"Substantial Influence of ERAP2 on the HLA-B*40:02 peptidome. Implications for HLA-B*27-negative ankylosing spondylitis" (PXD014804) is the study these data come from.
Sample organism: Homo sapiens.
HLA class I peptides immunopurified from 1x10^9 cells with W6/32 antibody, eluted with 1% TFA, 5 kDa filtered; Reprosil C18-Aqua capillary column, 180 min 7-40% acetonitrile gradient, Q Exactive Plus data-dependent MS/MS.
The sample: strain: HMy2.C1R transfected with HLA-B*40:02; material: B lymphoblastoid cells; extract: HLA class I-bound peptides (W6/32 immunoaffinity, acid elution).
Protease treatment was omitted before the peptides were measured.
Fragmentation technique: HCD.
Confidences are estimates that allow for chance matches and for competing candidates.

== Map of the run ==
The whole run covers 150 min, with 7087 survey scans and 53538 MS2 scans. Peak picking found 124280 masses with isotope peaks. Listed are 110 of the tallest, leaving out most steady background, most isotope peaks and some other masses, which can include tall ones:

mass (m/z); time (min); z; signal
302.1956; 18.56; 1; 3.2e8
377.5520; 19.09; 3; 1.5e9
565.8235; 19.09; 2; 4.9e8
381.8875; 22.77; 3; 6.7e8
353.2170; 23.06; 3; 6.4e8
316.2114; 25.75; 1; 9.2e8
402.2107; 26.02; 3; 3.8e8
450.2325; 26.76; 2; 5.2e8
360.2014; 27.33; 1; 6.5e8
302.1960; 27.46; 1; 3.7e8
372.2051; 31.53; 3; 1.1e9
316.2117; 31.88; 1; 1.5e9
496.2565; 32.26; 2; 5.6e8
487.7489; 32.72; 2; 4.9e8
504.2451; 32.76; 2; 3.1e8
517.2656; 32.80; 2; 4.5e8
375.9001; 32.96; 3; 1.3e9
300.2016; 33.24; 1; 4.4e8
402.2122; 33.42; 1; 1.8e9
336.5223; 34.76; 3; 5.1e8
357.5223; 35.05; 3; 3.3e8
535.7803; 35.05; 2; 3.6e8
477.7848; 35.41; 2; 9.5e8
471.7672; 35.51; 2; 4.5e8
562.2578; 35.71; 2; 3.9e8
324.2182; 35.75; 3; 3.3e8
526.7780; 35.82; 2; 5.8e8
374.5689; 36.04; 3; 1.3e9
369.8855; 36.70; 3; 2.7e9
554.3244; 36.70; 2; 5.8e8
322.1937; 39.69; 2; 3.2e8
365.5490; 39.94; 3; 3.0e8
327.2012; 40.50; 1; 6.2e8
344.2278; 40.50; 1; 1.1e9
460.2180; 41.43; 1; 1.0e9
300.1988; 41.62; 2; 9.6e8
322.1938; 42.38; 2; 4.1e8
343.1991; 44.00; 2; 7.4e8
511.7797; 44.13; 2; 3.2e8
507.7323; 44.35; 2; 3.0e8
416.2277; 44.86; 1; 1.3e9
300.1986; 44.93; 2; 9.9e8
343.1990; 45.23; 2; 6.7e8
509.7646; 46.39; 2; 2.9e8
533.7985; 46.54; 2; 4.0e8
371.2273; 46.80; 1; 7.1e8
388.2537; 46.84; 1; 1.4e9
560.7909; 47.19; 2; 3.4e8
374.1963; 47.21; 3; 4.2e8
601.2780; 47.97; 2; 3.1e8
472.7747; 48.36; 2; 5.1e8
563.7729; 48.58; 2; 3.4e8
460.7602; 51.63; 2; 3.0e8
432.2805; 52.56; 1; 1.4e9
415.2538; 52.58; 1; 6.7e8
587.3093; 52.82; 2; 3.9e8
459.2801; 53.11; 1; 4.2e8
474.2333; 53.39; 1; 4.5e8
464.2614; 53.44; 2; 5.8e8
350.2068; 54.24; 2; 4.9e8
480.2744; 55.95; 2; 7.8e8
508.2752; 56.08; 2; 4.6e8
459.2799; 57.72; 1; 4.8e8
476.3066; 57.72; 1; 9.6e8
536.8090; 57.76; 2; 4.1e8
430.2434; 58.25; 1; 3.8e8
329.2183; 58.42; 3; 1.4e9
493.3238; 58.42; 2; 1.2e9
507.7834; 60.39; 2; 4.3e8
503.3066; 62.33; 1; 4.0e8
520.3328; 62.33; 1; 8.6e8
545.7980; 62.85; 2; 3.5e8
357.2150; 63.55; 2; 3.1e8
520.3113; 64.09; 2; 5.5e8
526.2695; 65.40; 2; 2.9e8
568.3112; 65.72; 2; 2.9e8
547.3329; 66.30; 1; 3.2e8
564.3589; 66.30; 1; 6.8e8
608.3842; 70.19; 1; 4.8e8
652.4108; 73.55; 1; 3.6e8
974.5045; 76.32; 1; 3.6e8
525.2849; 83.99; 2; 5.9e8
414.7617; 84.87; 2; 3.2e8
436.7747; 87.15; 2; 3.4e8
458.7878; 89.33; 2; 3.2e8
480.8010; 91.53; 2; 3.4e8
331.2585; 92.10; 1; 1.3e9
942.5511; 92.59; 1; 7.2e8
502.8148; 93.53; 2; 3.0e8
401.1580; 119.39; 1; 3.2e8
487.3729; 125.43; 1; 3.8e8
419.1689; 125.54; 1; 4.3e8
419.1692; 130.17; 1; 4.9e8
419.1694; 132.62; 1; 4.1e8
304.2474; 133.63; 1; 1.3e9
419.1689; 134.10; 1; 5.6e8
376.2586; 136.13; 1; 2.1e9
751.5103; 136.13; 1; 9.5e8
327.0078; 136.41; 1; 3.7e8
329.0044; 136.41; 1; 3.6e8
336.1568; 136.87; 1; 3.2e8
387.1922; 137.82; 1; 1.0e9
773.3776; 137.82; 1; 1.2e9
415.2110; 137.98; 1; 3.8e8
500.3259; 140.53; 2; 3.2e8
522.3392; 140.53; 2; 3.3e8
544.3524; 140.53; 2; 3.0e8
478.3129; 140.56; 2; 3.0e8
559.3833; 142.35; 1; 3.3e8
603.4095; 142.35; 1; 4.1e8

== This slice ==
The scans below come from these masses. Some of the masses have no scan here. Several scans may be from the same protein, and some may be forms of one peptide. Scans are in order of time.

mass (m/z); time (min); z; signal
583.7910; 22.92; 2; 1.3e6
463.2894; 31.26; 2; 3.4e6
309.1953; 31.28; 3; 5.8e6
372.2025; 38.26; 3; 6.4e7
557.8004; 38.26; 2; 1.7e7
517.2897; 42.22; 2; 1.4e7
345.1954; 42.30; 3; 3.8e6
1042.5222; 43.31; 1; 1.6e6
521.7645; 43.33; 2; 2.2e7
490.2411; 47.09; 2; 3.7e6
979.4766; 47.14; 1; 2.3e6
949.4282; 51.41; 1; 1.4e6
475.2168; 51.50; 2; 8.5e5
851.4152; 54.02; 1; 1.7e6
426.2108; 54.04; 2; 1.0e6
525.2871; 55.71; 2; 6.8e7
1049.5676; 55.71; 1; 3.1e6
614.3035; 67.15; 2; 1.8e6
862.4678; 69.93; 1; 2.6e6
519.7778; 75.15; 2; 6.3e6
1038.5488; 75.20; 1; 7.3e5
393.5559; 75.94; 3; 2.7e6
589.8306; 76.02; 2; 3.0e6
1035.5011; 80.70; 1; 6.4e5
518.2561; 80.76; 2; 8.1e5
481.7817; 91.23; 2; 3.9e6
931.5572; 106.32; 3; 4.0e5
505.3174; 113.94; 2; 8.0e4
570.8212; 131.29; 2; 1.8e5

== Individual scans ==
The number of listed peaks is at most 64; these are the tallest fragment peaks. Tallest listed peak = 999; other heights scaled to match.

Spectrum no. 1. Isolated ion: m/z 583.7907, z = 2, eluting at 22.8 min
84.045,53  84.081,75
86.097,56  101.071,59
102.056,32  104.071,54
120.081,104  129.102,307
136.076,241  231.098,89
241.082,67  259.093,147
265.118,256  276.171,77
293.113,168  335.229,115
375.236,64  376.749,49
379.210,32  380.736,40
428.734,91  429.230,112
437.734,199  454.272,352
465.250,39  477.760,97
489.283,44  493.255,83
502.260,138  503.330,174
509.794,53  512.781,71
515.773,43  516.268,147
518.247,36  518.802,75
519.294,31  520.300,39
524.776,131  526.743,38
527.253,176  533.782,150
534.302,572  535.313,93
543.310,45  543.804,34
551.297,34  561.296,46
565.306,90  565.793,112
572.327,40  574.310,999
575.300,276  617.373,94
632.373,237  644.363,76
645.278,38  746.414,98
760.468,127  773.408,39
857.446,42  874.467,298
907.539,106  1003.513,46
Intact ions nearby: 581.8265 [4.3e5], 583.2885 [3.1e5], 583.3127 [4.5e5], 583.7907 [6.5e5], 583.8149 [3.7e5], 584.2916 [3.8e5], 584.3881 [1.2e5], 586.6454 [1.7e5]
Candidates:
1) YEQEKRNSL 90%
From: SAFB-like transcription modulator (SLTM, Q9NWH9)
Marked peaks: 874.467: y7; 265.118: a2; 136.076: immonium Y; 437.734: y7++; 293.113: b2; 502.260: y8++; 429.230: y7-NH3++; 746.414: y6; 617.373: y5; 428.734: y7-H2O++; 493.255: y8-H2O++; 84.081: immonium K-NH3; 101.071: immonium Q; 86.097: immonium L/I; 84.045: immonium E-H2O; 1003.513: y8; 489.283: y4; 857.446: y7-NH3; 518.247: b8++; 102.056: immonium E
Likely also present: EEFKEKRTV, charge 2, m/z 583.31; its peaks: 259.093: b2; 375.236: y3; 503.330: y4; 632.373: y5; 760.468: y6; 907.539: y7

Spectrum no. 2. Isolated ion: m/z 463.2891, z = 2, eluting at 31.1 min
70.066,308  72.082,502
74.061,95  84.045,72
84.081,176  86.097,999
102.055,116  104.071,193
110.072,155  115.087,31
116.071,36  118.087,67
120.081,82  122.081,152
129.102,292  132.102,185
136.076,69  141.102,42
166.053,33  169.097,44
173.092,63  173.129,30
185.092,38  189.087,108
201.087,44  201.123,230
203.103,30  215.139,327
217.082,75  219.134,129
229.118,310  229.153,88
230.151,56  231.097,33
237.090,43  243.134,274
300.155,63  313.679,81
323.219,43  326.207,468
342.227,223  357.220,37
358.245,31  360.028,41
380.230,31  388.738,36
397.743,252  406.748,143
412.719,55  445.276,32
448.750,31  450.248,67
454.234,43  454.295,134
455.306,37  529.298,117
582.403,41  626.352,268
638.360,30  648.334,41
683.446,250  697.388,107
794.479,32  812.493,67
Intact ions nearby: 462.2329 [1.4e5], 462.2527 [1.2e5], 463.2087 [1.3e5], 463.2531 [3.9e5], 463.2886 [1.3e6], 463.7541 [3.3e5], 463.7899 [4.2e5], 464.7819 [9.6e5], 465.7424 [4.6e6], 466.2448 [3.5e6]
Candidates:
1) IETKKPPL 99%
From: U2 snRNP-associated SURP motif-containing protein (U2SURP, O15042)
Marked peaks: 86.097: immonium L/I; 326.207: y3; 215.139: a2; 70.066: immonium P; 243.134: b2; 397.743: b7++; 683.446: y6; 342.227: y6++; 132.102: y1; 84.081: immonium K-NH3; 406.748: y7++; 102.055: immonium E; 74.061: immonium T; 229.153: y2; 84.045: immonium E-H2O; 812.493: y7; 230.151: internal TK; 582.403: y5; 388.738: b7-H2O++; 231.097: internal ET; 794.479: b7; 358.245: internal TKK; 203.103: internal ET-CO

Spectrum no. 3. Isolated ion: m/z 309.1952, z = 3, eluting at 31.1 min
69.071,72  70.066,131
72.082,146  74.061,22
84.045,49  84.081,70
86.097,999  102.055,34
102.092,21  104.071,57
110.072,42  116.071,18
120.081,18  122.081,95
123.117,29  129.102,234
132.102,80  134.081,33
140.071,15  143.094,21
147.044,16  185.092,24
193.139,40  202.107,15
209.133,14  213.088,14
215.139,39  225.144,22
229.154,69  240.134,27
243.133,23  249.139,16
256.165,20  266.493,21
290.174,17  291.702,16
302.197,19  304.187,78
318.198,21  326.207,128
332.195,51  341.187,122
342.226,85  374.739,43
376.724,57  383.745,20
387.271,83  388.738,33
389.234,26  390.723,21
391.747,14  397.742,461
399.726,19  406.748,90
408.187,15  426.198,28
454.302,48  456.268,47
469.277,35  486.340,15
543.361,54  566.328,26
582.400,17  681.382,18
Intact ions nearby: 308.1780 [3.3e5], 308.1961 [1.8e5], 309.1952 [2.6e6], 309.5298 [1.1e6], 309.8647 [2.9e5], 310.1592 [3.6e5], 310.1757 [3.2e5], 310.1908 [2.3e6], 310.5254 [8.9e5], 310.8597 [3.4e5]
The same neutral mass as scan 2, at another charge and at about the same time. Recurring here: scan 2's b2, b7++, y1, y2, y3, y5, y6++ and y7++.
Candidates:
1) IETKKPPL 99%
From: U2 snRNP-associated SURP motif-containing protein (U2SURP, O15042)
Marked peaks: 86.097: immonium L/I; 397.742: b7++; 70.066: immonium P; 326.207: y3; 406.748: y7++; 342.226: y6++; 132.102: y1; 84.081: immonium K-NH3; 229.154: y2; 84.045: immonium E-H2O; 454.302: y4; 215.139: a2; 102.055: immonium E; 388.738: b7-H2O++; 243.133: b2; 74.061: immonium T; 582.400: y5; 291.702: y5++

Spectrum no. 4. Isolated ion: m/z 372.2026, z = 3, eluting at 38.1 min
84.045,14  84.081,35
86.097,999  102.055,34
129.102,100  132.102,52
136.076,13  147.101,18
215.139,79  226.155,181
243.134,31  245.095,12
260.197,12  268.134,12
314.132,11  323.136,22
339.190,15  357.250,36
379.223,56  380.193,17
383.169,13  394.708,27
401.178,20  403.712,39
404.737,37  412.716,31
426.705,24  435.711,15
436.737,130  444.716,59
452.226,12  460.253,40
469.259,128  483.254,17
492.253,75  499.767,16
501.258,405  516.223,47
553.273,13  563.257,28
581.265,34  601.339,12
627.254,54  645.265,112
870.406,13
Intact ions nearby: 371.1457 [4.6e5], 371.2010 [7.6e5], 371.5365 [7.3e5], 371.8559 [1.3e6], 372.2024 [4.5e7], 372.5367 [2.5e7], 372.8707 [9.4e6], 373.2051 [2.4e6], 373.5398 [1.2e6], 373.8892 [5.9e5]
Candidates:
1) IEDRPM(ox)PKL 99%
From: Mitotic checkpoint serine/threonine-protein kinase BUB1 beta (BUB1B, O60566)
Marked peaks: 86.097: immonium L/I; 501.258: y8++; 226.155: internal PK; 436.737: y7++; 469.259: y8-CH4SO++; 215.139: a2; 492.253: b8++; 379.223: y6++; 132.102: y1; 516.223: internal DRPM(ox); 404.737: y7-CH4SO++; 357.250: y3; 84.081: immonium K-NH3; 102.055: immonium E; 243.134: b2; 401.178: internal EDR; 84.045: immonium E-H2O; 383.169: internal EDR-H2O; 601.339: y5; 245.095: internal PM(ox); 260.197: y2

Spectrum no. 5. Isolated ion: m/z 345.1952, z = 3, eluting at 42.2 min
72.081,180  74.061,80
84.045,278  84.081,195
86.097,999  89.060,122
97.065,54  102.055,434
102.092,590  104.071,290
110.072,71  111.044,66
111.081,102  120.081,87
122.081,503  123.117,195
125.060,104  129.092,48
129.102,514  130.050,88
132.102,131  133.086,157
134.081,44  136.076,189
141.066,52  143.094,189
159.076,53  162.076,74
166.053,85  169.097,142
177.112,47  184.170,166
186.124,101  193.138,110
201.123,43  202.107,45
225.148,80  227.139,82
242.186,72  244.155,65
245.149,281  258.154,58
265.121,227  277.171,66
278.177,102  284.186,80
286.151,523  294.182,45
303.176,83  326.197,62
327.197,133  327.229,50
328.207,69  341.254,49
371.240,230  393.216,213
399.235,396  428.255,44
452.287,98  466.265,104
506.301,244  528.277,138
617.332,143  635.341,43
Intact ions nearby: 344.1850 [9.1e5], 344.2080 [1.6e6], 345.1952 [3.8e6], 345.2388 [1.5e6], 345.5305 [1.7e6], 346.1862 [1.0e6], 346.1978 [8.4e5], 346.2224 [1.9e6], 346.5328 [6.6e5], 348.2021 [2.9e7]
Candidates:
1) REIELKVM(ox) 99%
From: U2 snRNP-associated SURP motif-containing protein (U2SURP, O15042)
Marked peaks: 86.097: immonium L/I; 286.151: b2; 102.055: immonium E; 399.235: b3; 84.045: immonium E-H2O; 506.301: y4; 371.240: a3; 265.121: y2; 393.216: y3; 84.081: immonium K-NH3; 72.081: immonium V; 617.332: y5-H2O; 528.277: b4; 166.053: y1; 258.154: a2; 341.254: internal LKV; 635.341: y5; 201.123: y2-CH4SO

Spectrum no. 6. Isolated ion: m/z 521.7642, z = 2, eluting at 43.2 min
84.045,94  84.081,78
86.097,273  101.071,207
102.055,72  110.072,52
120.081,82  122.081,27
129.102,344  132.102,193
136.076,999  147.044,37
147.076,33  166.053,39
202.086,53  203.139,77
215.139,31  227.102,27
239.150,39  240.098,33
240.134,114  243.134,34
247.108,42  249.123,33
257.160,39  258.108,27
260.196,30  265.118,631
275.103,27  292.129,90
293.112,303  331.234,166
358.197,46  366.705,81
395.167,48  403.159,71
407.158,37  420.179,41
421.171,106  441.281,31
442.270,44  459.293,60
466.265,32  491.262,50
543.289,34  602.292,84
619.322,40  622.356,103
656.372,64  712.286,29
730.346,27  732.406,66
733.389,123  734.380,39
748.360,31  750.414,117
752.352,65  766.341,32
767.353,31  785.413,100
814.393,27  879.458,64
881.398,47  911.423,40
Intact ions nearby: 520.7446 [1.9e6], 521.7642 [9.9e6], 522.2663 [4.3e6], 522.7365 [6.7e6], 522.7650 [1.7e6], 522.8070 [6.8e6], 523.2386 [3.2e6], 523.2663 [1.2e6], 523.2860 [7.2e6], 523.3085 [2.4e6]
Candidates:
1) YEQYQKAL 99%
From: BOS complex subunit NCLN (NCLN, Q969V3)
Marked peaks: 136.076: immonium Y; 265.118: a2; 293.112: b2; 86.097: immonium L/I; 101.071: immonium Q; 132.102: y1; 331.234: y3; 733.389: y6-NH3; 750.414: y6; 421.171: b3; 622.356: y5; 84.045: immonium E-H2O; 292.129: internal QY; 84.081: immonium K-NH3; 203.139: y2; 102.055: immonium E; 403.159: b3-H2O; 879.458: y7; 459.293: y4; 491.262: internal YQKA; 442.270: y4-NH3; 911.423: b7; 257.160: internal QK; 240.098: internal EQ-H2O; 441.281: y4-H2O; 712.286: b5; 258.108: internal EQ; 275.103: b2-H2O

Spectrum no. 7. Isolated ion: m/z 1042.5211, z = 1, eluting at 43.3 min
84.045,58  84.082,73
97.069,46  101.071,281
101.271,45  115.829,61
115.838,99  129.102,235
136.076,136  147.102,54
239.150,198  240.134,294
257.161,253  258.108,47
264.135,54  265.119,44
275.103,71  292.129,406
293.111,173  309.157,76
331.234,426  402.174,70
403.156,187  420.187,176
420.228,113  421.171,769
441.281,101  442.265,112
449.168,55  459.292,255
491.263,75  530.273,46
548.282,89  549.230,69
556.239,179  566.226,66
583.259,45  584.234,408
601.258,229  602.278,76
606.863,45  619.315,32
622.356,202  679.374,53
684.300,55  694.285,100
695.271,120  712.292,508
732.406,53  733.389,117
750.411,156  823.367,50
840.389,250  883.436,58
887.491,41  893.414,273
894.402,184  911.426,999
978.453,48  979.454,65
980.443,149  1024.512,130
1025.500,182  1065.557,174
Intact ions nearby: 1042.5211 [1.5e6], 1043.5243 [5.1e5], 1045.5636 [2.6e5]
The same neutral mass as scan 6, at another charge and at about the same time. Shared peaks include scan 6's b2, b3, b5, b7, y3, y4, y5 and y6.
Candidates:
1) YEQYQKAL 99%
From: BOS complex subunit NCLN (NCLN, Q969V3)
Marked peaks: 911.426: b7; 421.171: b3; 712.292: b5; 331.234: y3; 584.234: b4; 292.129: internal QY; 101.071: immonium Q; 893.414: b7-H2O; 459.292: y4; 257.161: internal QK; 840.389: b6; 622.356: y5; 894.402: b7-NH3; 1025.500: prec-NH3; 556.239: a4; 420.187: internal QYQ; 293.111: b2; 750.411: y6; 136.076: immonium Y; 1024.512: prec-H2O; 695.271: b5-NH3; 733.389: y6-NH3; 442.265: y4-NH3; 441.281: y4-H2O; 694.285: b5-H2O; 548.282: internal QYQK; 491.263: internal YQKA; 84.082: immonium K-NH3; 549.230: internal EQYQ; 566.226: b4-H2O; 84.045: immonium E-H2O; 883.436: a7; 684.300: a5; 264.135: internal QY-CO; 823.367: b6-NH3; 258.108: internal EQ; 265.119: a2

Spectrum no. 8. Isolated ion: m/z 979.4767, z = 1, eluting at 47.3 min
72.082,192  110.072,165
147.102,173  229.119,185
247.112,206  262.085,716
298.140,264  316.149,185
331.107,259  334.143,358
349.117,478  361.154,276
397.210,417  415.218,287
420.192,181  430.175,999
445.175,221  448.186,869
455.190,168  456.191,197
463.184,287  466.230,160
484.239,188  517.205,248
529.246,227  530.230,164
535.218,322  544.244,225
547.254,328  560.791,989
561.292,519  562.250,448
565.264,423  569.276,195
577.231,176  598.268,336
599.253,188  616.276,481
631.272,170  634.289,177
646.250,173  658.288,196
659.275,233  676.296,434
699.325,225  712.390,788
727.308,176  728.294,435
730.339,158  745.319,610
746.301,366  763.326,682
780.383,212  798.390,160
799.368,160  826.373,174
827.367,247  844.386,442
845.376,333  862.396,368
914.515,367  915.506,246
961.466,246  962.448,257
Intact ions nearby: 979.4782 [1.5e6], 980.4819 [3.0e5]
Candidates:
1) VESVM(ox)NSVV 99%
From: Eukaryotic translation initiation factor 3 subunit M (EIF3M, Q7L2H7)
Marked peaks: 448.186: internal SVM(ox)N; 763.326: b7; 745.319: b7-H2O; 349.117: internal M(ox)NS; 562.250: b5; 844.386: b8-H2O; 676.296: b6; 565.264: y5; 397.210: b4-H2O; 862.396: b8; 746.301: b7-NH3; 334.143: internal SVM(ox); 845.376: b8-NH3; 547.254: y5-H2O; 415.218: b4; 463.184: internal ESVM(ox); 361.154: internal VM(ox)N; 331.107: internal M(ox)NS-H2O; 962.448: prec-NH3; 961.466: prec-H2O; 659.275: b6-NH3; 544.244: b5-H2O; 699.325: b7-CH4SO; 658.288: b6-H2O; 72.082: immonium V; 229.119: b2; 316.149: b3

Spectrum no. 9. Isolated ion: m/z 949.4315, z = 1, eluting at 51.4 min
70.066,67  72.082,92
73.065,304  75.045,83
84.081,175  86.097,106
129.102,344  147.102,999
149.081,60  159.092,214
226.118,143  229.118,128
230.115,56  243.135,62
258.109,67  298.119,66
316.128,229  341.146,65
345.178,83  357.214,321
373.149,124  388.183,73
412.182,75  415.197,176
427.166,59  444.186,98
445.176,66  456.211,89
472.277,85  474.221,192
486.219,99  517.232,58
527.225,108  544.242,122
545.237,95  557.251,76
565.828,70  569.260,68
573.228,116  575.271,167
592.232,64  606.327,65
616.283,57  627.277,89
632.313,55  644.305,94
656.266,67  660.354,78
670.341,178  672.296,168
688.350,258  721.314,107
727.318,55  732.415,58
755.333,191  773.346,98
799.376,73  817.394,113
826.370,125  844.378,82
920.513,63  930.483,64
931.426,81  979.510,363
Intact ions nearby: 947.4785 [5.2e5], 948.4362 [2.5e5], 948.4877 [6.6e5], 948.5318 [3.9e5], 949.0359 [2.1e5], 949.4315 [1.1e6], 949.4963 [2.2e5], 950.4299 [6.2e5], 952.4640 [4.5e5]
Candidates:
1) VEWEGATAS 90%
From: Metal-response element-binding transcription factor 2 (MTF2, Q9Y483)
Marked peaks: 159.092: immonium W; 755.333: b7-H2O; 415.197: b3; 672.296: b6; 229.118: b2; 826.370: b8-H2O; 373.149: internal WEG; 544.242: b4; 721.314: y7; 444.186: internal WEGA; 773.346: b7; 644.305: a6; 72.082: immonium V; 844.378: b8; 388.183: y5-H2O; 258.109: internal EGA; 230.115: internal GAT

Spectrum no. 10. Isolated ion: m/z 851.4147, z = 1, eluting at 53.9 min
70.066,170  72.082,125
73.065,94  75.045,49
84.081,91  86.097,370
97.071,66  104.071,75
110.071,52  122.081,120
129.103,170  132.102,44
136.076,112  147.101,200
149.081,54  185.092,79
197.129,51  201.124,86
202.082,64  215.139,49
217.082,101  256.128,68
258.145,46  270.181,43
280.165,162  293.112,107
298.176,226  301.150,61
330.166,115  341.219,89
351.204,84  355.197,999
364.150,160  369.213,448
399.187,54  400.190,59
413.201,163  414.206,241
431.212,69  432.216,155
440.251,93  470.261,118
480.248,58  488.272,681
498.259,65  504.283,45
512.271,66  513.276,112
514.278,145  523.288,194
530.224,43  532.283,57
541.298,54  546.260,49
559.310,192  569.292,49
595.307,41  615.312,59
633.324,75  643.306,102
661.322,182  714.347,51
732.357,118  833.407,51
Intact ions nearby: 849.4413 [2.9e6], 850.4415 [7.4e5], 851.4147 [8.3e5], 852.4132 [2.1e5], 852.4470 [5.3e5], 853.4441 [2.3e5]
Candidates:
1) YEAPSLAT 95%
From: Proteasome subunit beta type-4 (PSMB4, P28070)
Marked peaks: 488.272: y5; 369.213: internal APSL; 86.097: immonium L/I; 298.176: internal PSL; 559.310: y6; 661.322: b6; 70.066: immonium P; 280.165: internal PSL-H2O; 364.150: b3; 732.357: b7; 470.261: y5-H2O; 136.076: immonium Y; 293.112: b2; 643.306: b6-H2O; 633.324: a6; 256.128: internal APS; 541.298: y6-H2O; 714.347: b7-H2O; 833.407: prec-H2O; 530.224: b5-H2O

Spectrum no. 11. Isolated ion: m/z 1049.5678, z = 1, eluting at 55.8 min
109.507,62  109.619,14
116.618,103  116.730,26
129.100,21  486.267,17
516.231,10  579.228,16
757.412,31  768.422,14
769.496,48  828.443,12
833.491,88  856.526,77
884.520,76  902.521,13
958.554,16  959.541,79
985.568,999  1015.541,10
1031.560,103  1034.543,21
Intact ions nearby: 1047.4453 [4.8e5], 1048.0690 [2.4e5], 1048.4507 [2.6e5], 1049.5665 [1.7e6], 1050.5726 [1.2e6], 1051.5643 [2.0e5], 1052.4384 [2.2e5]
Candidates:
1) SELRSVLVM(ox) 90%
From: Membrane-associated tyrosine- and threonine-specific cdc2-inhibitory kinase (PKMYT1, Q99640)
Marked peaks: 985.568: prec-CH4SO; 1031.560: prec-H2O; 833.491: y7; 856.526: a8; 884.520: b8; 769.496: y7-CH4SO; 486.267: b4; 768.422: b7-NH3

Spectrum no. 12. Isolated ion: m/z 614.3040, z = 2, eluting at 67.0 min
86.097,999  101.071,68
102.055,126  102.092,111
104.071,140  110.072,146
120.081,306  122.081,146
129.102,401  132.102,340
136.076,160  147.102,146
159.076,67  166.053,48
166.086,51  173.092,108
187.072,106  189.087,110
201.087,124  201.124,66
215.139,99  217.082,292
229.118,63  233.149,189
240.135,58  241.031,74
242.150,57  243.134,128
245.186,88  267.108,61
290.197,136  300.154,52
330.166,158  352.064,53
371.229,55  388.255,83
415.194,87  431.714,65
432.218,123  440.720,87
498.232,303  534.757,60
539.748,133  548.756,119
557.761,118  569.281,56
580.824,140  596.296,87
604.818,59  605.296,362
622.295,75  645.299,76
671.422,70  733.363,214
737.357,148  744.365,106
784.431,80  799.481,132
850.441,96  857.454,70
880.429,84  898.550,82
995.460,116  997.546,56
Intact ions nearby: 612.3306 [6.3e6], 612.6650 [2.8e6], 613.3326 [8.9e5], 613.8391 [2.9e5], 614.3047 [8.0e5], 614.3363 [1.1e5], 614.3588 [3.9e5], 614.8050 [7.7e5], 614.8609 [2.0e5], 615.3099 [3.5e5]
Candidates: none found
A peptide near this m/z would explain some peaks: SEIVQNGRLIV, charge 2, m/z 614.36; its peaks: 217.082: b2; 330.166: b3; 671.422: y6; 799.481: y7; 898.550: y8; 997.546: b9

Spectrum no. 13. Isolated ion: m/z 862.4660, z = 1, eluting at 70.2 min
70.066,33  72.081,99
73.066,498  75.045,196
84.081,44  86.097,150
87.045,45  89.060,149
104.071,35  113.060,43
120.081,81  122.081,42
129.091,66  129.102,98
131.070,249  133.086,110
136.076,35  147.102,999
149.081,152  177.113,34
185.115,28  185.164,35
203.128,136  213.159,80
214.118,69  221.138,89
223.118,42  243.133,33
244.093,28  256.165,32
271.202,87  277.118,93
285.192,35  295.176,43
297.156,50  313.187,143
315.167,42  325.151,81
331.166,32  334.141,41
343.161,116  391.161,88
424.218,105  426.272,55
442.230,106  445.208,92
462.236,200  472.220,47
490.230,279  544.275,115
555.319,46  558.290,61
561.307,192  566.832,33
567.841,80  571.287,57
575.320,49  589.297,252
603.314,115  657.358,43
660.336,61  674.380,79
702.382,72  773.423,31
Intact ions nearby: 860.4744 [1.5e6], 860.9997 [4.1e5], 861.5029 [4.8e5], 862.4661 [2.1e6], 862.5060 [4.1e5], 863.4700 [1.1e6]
Candidates:
1) FEGGVVIAA 99%
From: Proteasome subunit beta type-4 (PSMB4, P28070)
Marked peaks: 490.230: b5; 589.297: b6; 462.236: a5; 561.307: a6; 86.097: immonium L/I; 72.081: immonium V; 277.118: b2; 391.161: b4; 120.081: immonium F; 702.382: b7; 571.287: b6-H2O; 472.220: b5-H2O; 334.141: b3; 256.165: y3-H2O; 773.423: b8

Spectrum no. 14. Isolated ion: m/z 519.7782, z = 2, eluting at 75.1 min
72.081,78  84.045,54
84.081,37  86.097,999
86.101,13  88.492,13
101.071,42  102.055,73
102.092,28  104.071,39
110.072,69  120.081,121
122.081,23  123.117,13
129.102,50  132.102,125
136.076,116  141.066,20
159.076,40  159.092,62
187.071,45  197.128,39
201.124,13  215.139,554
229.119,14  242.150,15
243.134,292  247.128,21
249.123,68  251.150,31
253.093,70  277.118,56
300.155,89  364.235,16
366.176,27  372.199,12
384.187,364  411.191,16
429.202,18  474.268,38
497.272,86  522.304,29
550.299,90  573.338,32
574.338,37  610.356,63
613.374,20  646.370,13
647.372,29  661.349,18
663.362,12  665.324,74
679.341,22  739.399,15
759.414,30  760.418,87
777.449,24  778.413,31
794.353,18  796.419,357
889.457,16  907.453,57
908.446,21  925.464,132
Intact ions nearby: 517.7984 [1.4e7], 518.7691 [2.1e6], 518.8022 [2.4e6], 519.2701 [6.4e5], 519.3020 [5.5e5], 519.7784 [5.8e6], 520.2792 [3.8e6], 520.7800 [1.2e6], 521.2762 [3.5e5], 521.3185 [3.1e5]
Candidates:
1) LEGELIHDL 99%
From: Eukaryotic translation initiation factor 3 subunit M (EIF3M, Q7L2H7)
Marked peaks: 86.097: immonium L/I; 215.139: a2; 384.187: y3; 796.419: y7; 243.134: b2; 925.464: y8; 132.102: y1; 300.155: b3; 497.272: y4; 102.055: immonium E; 253.093: internal HD; 110.072: immonium H; 610.356: y5; 907.453: b8; 84.045: immonium E-H2O; 187.071: internal EG; 159.076: internal EG-CO; 251.150: internal IH; 778.413: y7-H2O; 366.176: y3-H2O; 247.128: y2; 429.202: b4; 411.191: b4-H2O; 364.235: internal LIH; 739.399: y6; 229.119: y2-H2O

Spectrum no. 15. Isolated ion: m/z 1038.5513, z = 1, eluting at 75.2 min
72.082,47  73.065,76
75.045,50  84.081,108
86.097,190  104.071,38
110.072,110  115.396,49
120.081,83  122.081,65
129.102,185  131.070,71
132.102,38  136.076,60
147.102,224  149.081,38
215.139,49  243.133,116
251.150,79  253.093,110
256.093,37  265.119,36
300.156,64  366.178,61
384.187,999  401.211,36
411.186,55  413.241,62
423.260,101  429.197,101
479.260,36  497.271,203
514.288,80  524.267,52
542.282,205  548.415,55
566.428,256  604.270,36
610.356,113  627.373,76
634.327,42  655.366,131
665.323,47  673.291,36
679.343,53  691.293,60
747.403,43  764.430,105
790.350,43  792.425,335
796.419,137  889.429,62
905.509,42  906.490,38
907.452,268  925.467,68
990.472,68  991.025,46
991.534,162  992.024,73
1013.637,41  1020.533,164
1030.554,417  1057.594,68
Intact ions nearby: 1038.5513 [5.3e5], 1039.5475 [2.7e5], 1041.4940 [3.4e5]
Same neutral mass as scan 14, at another charge and at about the same time. The peaks in common include scan 14's b4, b8, y1, y3, y4, y5, y7 and y8.
Candidates:
1) LEGELIHDL 99%
From: Eukaryotic translation initiation factor 3 subunit M (EIF3M, Q7L2H7)
Marked peaks: 384.187: y3; 792.425: b7; 907.452: b8; 542.282: b5; 497.271: y4; 86.097: immonium L/I; 1020.533: prec-H2O; 796.419: y7; 655.366: b6; 243.133: b2; 610.356: y5; 253.093: internal HD; 110.072: immonium H; 764.430: a7; 429.197: b4; 514.288: a5; 251.150: internal IH; 627.373: a6; 925.467: y8; 300.156: b3; 413.241: internal GELI; 366.178: y3-H2O; 411.186: b4-H2O; 524.267: b5-H2O; 215.139: a2; 132.102: y1; 479.260: y4-H2O

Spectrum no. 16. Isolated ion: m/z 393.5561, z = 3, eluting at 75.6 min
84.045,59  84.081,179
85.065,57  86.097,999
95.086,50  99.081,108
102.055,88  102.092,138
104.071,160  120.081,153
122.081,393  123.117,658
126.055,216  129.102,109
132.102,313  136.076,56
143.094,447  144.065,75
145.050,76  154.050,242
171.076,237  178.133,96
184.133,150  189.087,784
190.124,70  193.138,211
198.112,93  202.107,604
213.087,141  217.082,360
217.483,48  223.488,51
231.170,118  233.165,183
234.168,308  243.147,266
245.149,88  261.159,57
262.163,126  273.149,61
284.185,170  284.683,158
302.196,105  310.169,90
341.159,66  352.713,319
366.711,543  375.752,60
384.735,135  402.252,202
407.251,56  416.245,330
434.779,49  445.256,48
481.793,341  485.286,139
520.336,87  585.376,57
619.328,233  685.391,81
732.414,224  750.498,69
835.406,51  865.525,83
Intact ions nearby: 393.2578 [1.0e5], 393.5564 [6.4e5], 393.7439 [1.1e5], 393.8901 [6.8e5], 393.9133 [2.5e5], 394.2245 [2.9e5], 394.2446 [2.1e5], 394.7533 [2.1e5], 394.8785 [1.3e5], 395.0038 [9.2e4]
Candidates:
1) SEPDLRHLVL 99%
From: SERTA domain-containing protein 1 (SERTAD1, Q9UHV2)
Marked peaks: 86.097: immonium L/I; 189.087: a2; 217.082: b2; 481.793: y8++; 132.102: y1; 619.328: internal PDLRH; 732.414: internal PDLRHL; 231.170: y2; 102.055: immonium E; 520.336: internal LRHL; 865.525: y7; 750.498: y6; 375.752: y6++; 84.045: immonium E-H2O; 407.251: internal LRH; 835.406: b7

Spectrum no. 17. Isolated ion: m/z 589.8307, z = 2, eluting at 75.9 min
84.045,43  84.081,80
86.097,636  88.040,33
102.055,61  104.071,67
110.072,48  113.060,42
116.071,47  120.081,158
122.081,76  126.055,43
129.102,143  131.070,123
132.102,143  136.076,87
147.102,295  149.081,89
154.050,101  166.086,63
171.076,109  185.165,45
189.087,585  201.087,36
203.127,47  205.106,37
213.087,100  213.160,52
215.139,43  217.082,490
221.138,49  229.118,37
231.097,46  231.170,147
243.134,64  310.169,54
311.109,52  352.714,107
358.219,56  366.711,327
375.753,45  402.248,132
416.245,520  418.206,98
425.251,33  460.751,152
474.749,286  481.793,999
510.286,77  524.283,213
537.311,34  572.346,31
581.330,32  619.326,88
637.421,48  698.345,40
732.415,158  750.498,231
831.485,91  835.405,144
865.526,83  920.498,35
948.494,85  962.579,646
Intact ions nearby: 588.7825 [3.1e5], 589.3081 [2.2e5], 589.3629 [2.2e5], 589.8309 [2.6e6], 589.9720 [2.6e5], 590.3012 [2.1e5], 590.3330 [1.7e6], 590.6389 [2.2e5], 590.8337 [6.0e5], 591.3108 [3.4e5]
The same neutral mass as scan 16, at another charge and at about the same time. Recurring here: that scan's b2, b7, y1, y2, y6, y6++, y7 and y8++.
Candidates:
1) SEPDLRHLVL 99%
From: SERTA domain-containing protein 1 (SERTAD1, Q9UHV2)
Marked peaks: 481.793: y8++; 962.579: y8; 86.097: immonium L/I; 189.087: a2; 217.082: b2; 474.749: b8++; 750.498: y6; 524.283: b9++; 732.415: internal PDLRHL; 231.170: y2; 835.405: b7; 132.102: y1; 213.087: internal PD; 418.206: b7++; 948.494: b8; 865.526: y7; 102.055: immonium E; 213.160: y2-H2O; 110.072: immonium H; 637.421: y5; 375.753: y6++; 84.045: immonium E-H2O; 698.345: b6; 229.118: internal DL; 920.498: a8; 537.311: y9-H2O++; 88.040: immonium D

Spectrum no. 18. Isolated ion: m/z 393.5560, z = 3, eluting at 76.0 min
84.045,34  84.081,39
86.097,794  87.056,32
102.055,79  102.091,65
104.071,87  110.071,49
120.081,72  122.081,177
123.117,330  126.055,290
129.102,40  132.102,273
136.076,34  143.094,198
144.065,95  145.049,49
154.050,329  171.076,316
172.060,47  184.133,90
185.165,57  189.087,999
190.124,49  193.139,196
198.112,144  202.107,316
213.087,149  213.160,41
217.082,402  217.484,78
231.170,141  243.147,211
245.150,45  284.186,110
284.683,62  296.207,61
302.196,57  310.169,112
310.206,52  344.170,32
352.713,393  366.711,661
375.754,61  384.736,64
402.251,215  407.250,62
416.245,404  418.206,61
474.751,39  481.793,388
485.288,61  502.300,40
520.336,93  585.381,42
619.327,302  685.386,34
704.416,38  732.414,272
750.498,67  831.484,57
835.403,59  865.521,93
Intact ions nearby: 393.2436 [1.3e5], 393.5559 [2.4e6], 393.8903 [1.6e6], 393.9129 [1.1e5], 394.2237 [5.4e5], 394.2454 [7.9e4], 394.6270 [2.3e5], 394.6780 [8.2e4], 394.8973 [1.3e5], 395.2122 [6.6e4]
Same precursor as scan 16 and at about the same time. The peaks in common include that scan's b2, b7, y1, y2, y6, y6++, y7 and y8++.
Candidates:
1) SEPDLRHLVL 99%
From: SERTA domain-containing protein 1 (SERTAD1, Q9UHV2)
Marked peaks: 189.087: a2; 86.097: immonium L/I; 217.082: b2; 481.793: y8++; 619.327: internal PDLRH; 132.102: y1; 732.414: internal PDLRHL; 231.170: y2; 865.521: y7; 520.336: internal LRHL; 102.055: immonium E; 750.498: y6; 407.250: internal LRH; 375.754: y6++; 418.206: b7++; 835.403: b7; 110.071: immonium H; 213.160: y2-H2O; 474.751: b8++; 84.045: immonium E-H2O

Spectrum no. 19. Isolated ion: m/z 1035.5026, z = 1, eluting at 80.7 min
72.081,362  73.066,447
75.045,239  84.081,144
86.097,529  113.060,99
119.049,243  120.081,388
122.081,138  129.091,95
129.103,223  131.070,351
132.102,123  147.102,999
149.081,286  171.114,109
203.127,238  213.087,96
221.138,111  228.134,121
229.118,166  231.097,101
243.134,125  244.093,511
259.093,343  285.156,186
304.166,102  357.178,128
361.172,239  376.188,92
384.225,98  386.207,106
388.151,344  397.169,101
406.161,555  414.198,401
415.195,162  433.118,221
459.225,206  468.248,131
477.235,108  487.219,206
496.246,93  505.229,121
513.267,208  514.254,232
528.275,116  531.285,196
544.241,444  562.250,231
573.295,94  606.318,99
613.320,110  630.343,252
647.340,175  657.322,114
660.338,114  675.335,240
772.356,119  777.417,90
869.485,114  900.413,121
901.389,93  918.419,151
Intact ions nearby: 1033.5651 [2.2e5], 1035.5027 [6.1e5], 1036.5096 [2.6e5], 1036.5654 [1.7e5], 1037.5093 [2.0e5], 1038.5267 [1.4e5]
Candidates:
1) EEFVGLNEV 99%
From: Mitochondrial potassium channel (CCDC51, Q96ER9)
Marked peaks: 406.161: b3; 86.097: immonium L/I; 244.093: internal NE; 544.241: b5-H2O; 414.198: internal GLNE; 120.081: immonium F; 72.081: immonium V; 259.093: b2; 630.343: y6; 675.335: b6; 361.172: y3; 514.254: y5-NH3; 562.250: b5; 513.267: y5-H2O; 487.219: b4-H2O; 285.156: internal GLN; 647.340: a6; 229.118: y2-H2O; 918.419: b8; 357.178: internal LNE; 228.134: internal LN; 505.229: b4; 900.413: b8-H2O; 772.356: b7-NH3; 657.322: b6-H2O; 613.320: y6-NH3; 171.114: internal GL; 477.235: a4; 304.166: internal FVG; 231.097: a2; 384.225: internal VGLN; 901.389: b8-NH3; 376.188: internal EFV; 777.417: y7

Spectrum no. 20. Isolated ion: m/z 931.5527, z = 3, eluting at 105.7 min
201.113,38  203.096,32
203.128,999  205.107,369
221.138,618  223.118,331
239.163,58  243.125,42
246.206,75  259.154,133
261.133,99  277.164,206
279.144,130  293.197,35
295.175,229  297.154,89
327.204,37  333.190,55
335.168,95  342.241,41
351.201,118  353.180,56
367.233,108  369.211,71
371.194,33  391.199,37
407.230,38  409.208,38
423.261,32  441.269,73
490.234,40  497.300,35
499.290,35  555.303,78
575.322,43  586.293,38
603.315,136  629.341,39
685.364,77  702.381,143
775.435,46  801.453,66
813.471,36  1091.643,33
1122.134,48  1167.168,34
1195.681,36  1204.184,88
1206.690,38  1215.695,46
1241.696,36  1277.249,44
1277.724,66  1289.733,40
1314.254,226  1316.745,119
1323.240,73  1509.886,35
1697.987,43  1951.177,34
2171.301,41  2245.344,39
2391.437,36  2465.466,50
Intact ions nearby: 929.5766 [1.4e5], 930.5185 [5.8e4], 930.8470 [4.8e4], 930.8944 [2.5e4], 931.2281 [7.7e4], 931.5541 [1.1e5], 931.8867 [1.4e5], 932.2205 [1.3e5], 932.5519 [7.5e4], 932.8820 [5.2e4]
Candidates: no reliable match

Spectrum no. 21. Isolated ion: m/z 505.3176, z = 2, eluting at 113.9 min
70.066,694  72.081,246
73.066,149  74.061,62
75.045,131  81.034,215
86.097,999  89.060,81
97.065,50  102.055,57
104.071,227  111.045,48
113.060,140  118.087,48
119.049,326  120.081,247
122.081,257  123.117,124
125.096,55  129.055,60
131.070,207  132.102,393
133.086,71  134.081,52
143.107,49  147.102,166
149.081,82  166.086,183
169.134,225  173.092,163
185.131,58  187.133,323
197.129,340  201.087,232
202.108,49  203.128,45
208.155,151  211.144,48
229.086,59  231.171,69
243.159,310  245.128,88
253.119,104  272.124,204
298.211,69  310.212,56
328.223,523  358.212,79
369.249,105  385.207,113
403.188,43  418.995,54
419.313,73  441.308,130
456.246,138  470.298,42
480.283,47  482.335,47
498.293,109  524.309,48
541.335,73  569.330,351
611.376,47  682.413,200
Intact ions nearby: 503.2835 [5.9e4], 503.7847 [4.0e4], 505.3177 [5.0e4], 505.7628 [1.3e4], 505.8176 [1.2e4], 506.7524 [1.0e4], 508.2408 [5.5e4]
Candidates:
1) AEALLALPVL 99%
From: Membrane-associated tyrosine- and threonine-specific cdc2-inhibitory kinase (PKMYT1, Q99640)
Marked peaks: 86.097: immonium L/I; 70.066: immonium P; 328.223: y3; 132.102: y1; 569.330: b6; 197.129: internal PV; 72.081: immonium V; 201.087: b2; 169.134: internal PV-CO; 272.124: b3; 682.413: b7; 173.092: a2; 441.308: y4; 385.207: b4; 498.293: b5; 369.249: internal ALLA; 541.335: a6; 298.211: internal ALL; 231.171: y2; 185.131: internal AL; 102.055: immonium E; 310.212: y3-H2O; 211.144: internal LP; 480.283: b5-H2O; 470.298: a5

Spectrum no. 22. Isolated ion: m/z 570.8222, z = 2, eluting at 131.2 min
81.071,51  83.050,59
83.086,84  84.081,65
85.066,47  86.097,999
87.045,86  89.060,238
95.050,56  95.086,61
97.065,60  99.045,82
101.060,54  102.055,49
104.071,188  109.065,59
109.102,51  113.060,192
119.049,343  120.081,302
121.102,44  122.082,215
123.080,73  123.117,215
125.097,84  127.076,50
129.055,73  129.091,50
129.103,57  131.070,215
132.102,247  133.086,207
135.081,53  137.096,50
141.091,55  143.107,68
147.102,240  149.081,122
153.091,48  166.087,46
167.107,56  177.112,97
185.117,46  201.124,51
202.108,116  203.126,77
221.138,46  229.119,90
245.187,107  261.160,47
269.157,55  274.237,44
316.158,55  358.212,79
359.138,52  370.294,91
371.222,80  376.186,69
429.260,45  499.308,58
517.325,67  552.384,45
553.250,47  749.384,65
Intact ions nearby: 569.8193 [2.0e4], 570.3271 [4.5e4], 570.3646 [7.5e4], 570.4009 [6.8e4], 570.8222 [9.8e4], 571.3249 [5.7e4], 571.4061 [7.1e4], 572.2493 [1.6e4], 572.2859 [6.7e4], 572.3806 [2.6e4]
Candidates:
1) VEFYPIFII 99%
From: Microsomal glutathione S-transferase 2 (MGST2, Q99735)
Marked peaks: 86.097: immonium L/I; 120.081: immonium F; 132.102: y1; 245.187: y2; 229.119: b2; 358.212: internal PIF; 376.186: b3; 749.384: b6; 201.124: a2; 102.055: immonium E

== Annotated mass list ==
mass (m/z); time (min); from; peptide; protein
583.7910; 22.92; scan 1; YEQEKRNSL; SLTM
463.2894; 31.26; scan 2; IETKKPPL; U2SURP
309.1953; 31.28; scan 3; IETKKPPL; U2SURP
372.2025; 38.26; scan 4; IEDRPM(ox)PKL; BUB1B
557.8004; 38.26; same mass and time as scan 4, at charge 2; IEDRPM(ox)PKL; BUB1B
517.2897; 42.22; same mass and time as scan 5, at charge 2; REIELKVM(ox); U2SURP
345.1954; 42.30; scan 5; REIELKVM(ox); U2SURP
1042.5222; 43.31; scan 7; YEQYQKAL; NCLN
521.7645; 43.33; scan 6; YEQYQKAL; NCLN
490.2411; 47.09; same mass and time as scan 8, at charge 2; VESVM(ox)NSVV; EIF3M
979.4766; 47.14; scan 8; VESVM(ox)NSVV; EIF3M
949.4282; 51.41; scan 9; VEWEGATAS; MTF2
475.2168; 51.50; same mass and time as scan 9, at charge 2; VEWEGATAS; MTF2
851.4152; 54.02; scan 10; YEAPSLAT; PSMB4
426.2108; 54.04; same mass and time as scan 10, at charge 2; YEAPSLAT; PSMB4
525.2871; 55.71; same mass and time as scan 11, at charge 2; SELRSVLVM(ox); PKMYT1
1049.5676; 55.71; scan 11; SELRSVLVM(ox); PKMYT1
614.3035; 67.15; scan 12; no label; -
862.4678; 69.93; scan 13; FEGGVVIAA; PSMB4
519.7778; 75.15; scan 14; LEGELIHDL; EIF3M
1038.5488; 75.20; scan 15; LEGELIHDL; EIF3M
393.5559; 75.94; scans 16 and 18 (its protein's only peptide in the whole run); SEPDLRHLVL; SERTAD1 (rests on one peptide)
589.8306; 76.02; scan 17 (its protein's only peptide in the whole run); SEPDLRHLVL; SERTAD1 (rests on one peptide)
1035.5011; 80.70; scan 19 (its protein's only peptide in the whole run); EEFVGLNEV; CCDC51 (rests on one peptide)
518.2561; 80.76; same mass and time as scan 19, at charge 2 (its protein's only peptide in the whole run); EEFVGLNEV; CCDC51 (rests on one peptide)
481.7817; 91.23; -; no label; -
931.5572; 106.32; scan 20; no label; -
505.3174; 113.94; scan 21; AEALLALPVL; PKMYT1
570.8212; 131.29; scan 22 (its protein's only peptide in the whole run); VEFYPIFII; MGST2 (rests on one peptide)

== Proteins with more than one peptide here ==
- Scans 2, 3 and 5: 2 peptides of U2 snRNP-associated SURP motif-containing protein (U2SURP, O15042). These scans cover residues 185-192 and 845-852 of its 1029 residues.
- Scans 8, 14 and 15: 2 peptides of Eukaryotic translation initiation factor 3 subunit M (EIF3M, Q7L2H7). These scans cover residues 60-68 and 232-240 of its 374 residues.
- Scans 10 and 13: 2 peptides of Proteasome subunit beta type-4 (PSMB4, P28070). These scans cover residues 61-69 and 177-184 of its 264 residues.
- Scans 11 and 21: 2 peptides of Membrane-associated tyrosine- and threonine-specific cdc2-inhibitory kinase (PKMYT1, Q99640). These scans cover residues 330-338 and 350-359 of its 499 residues.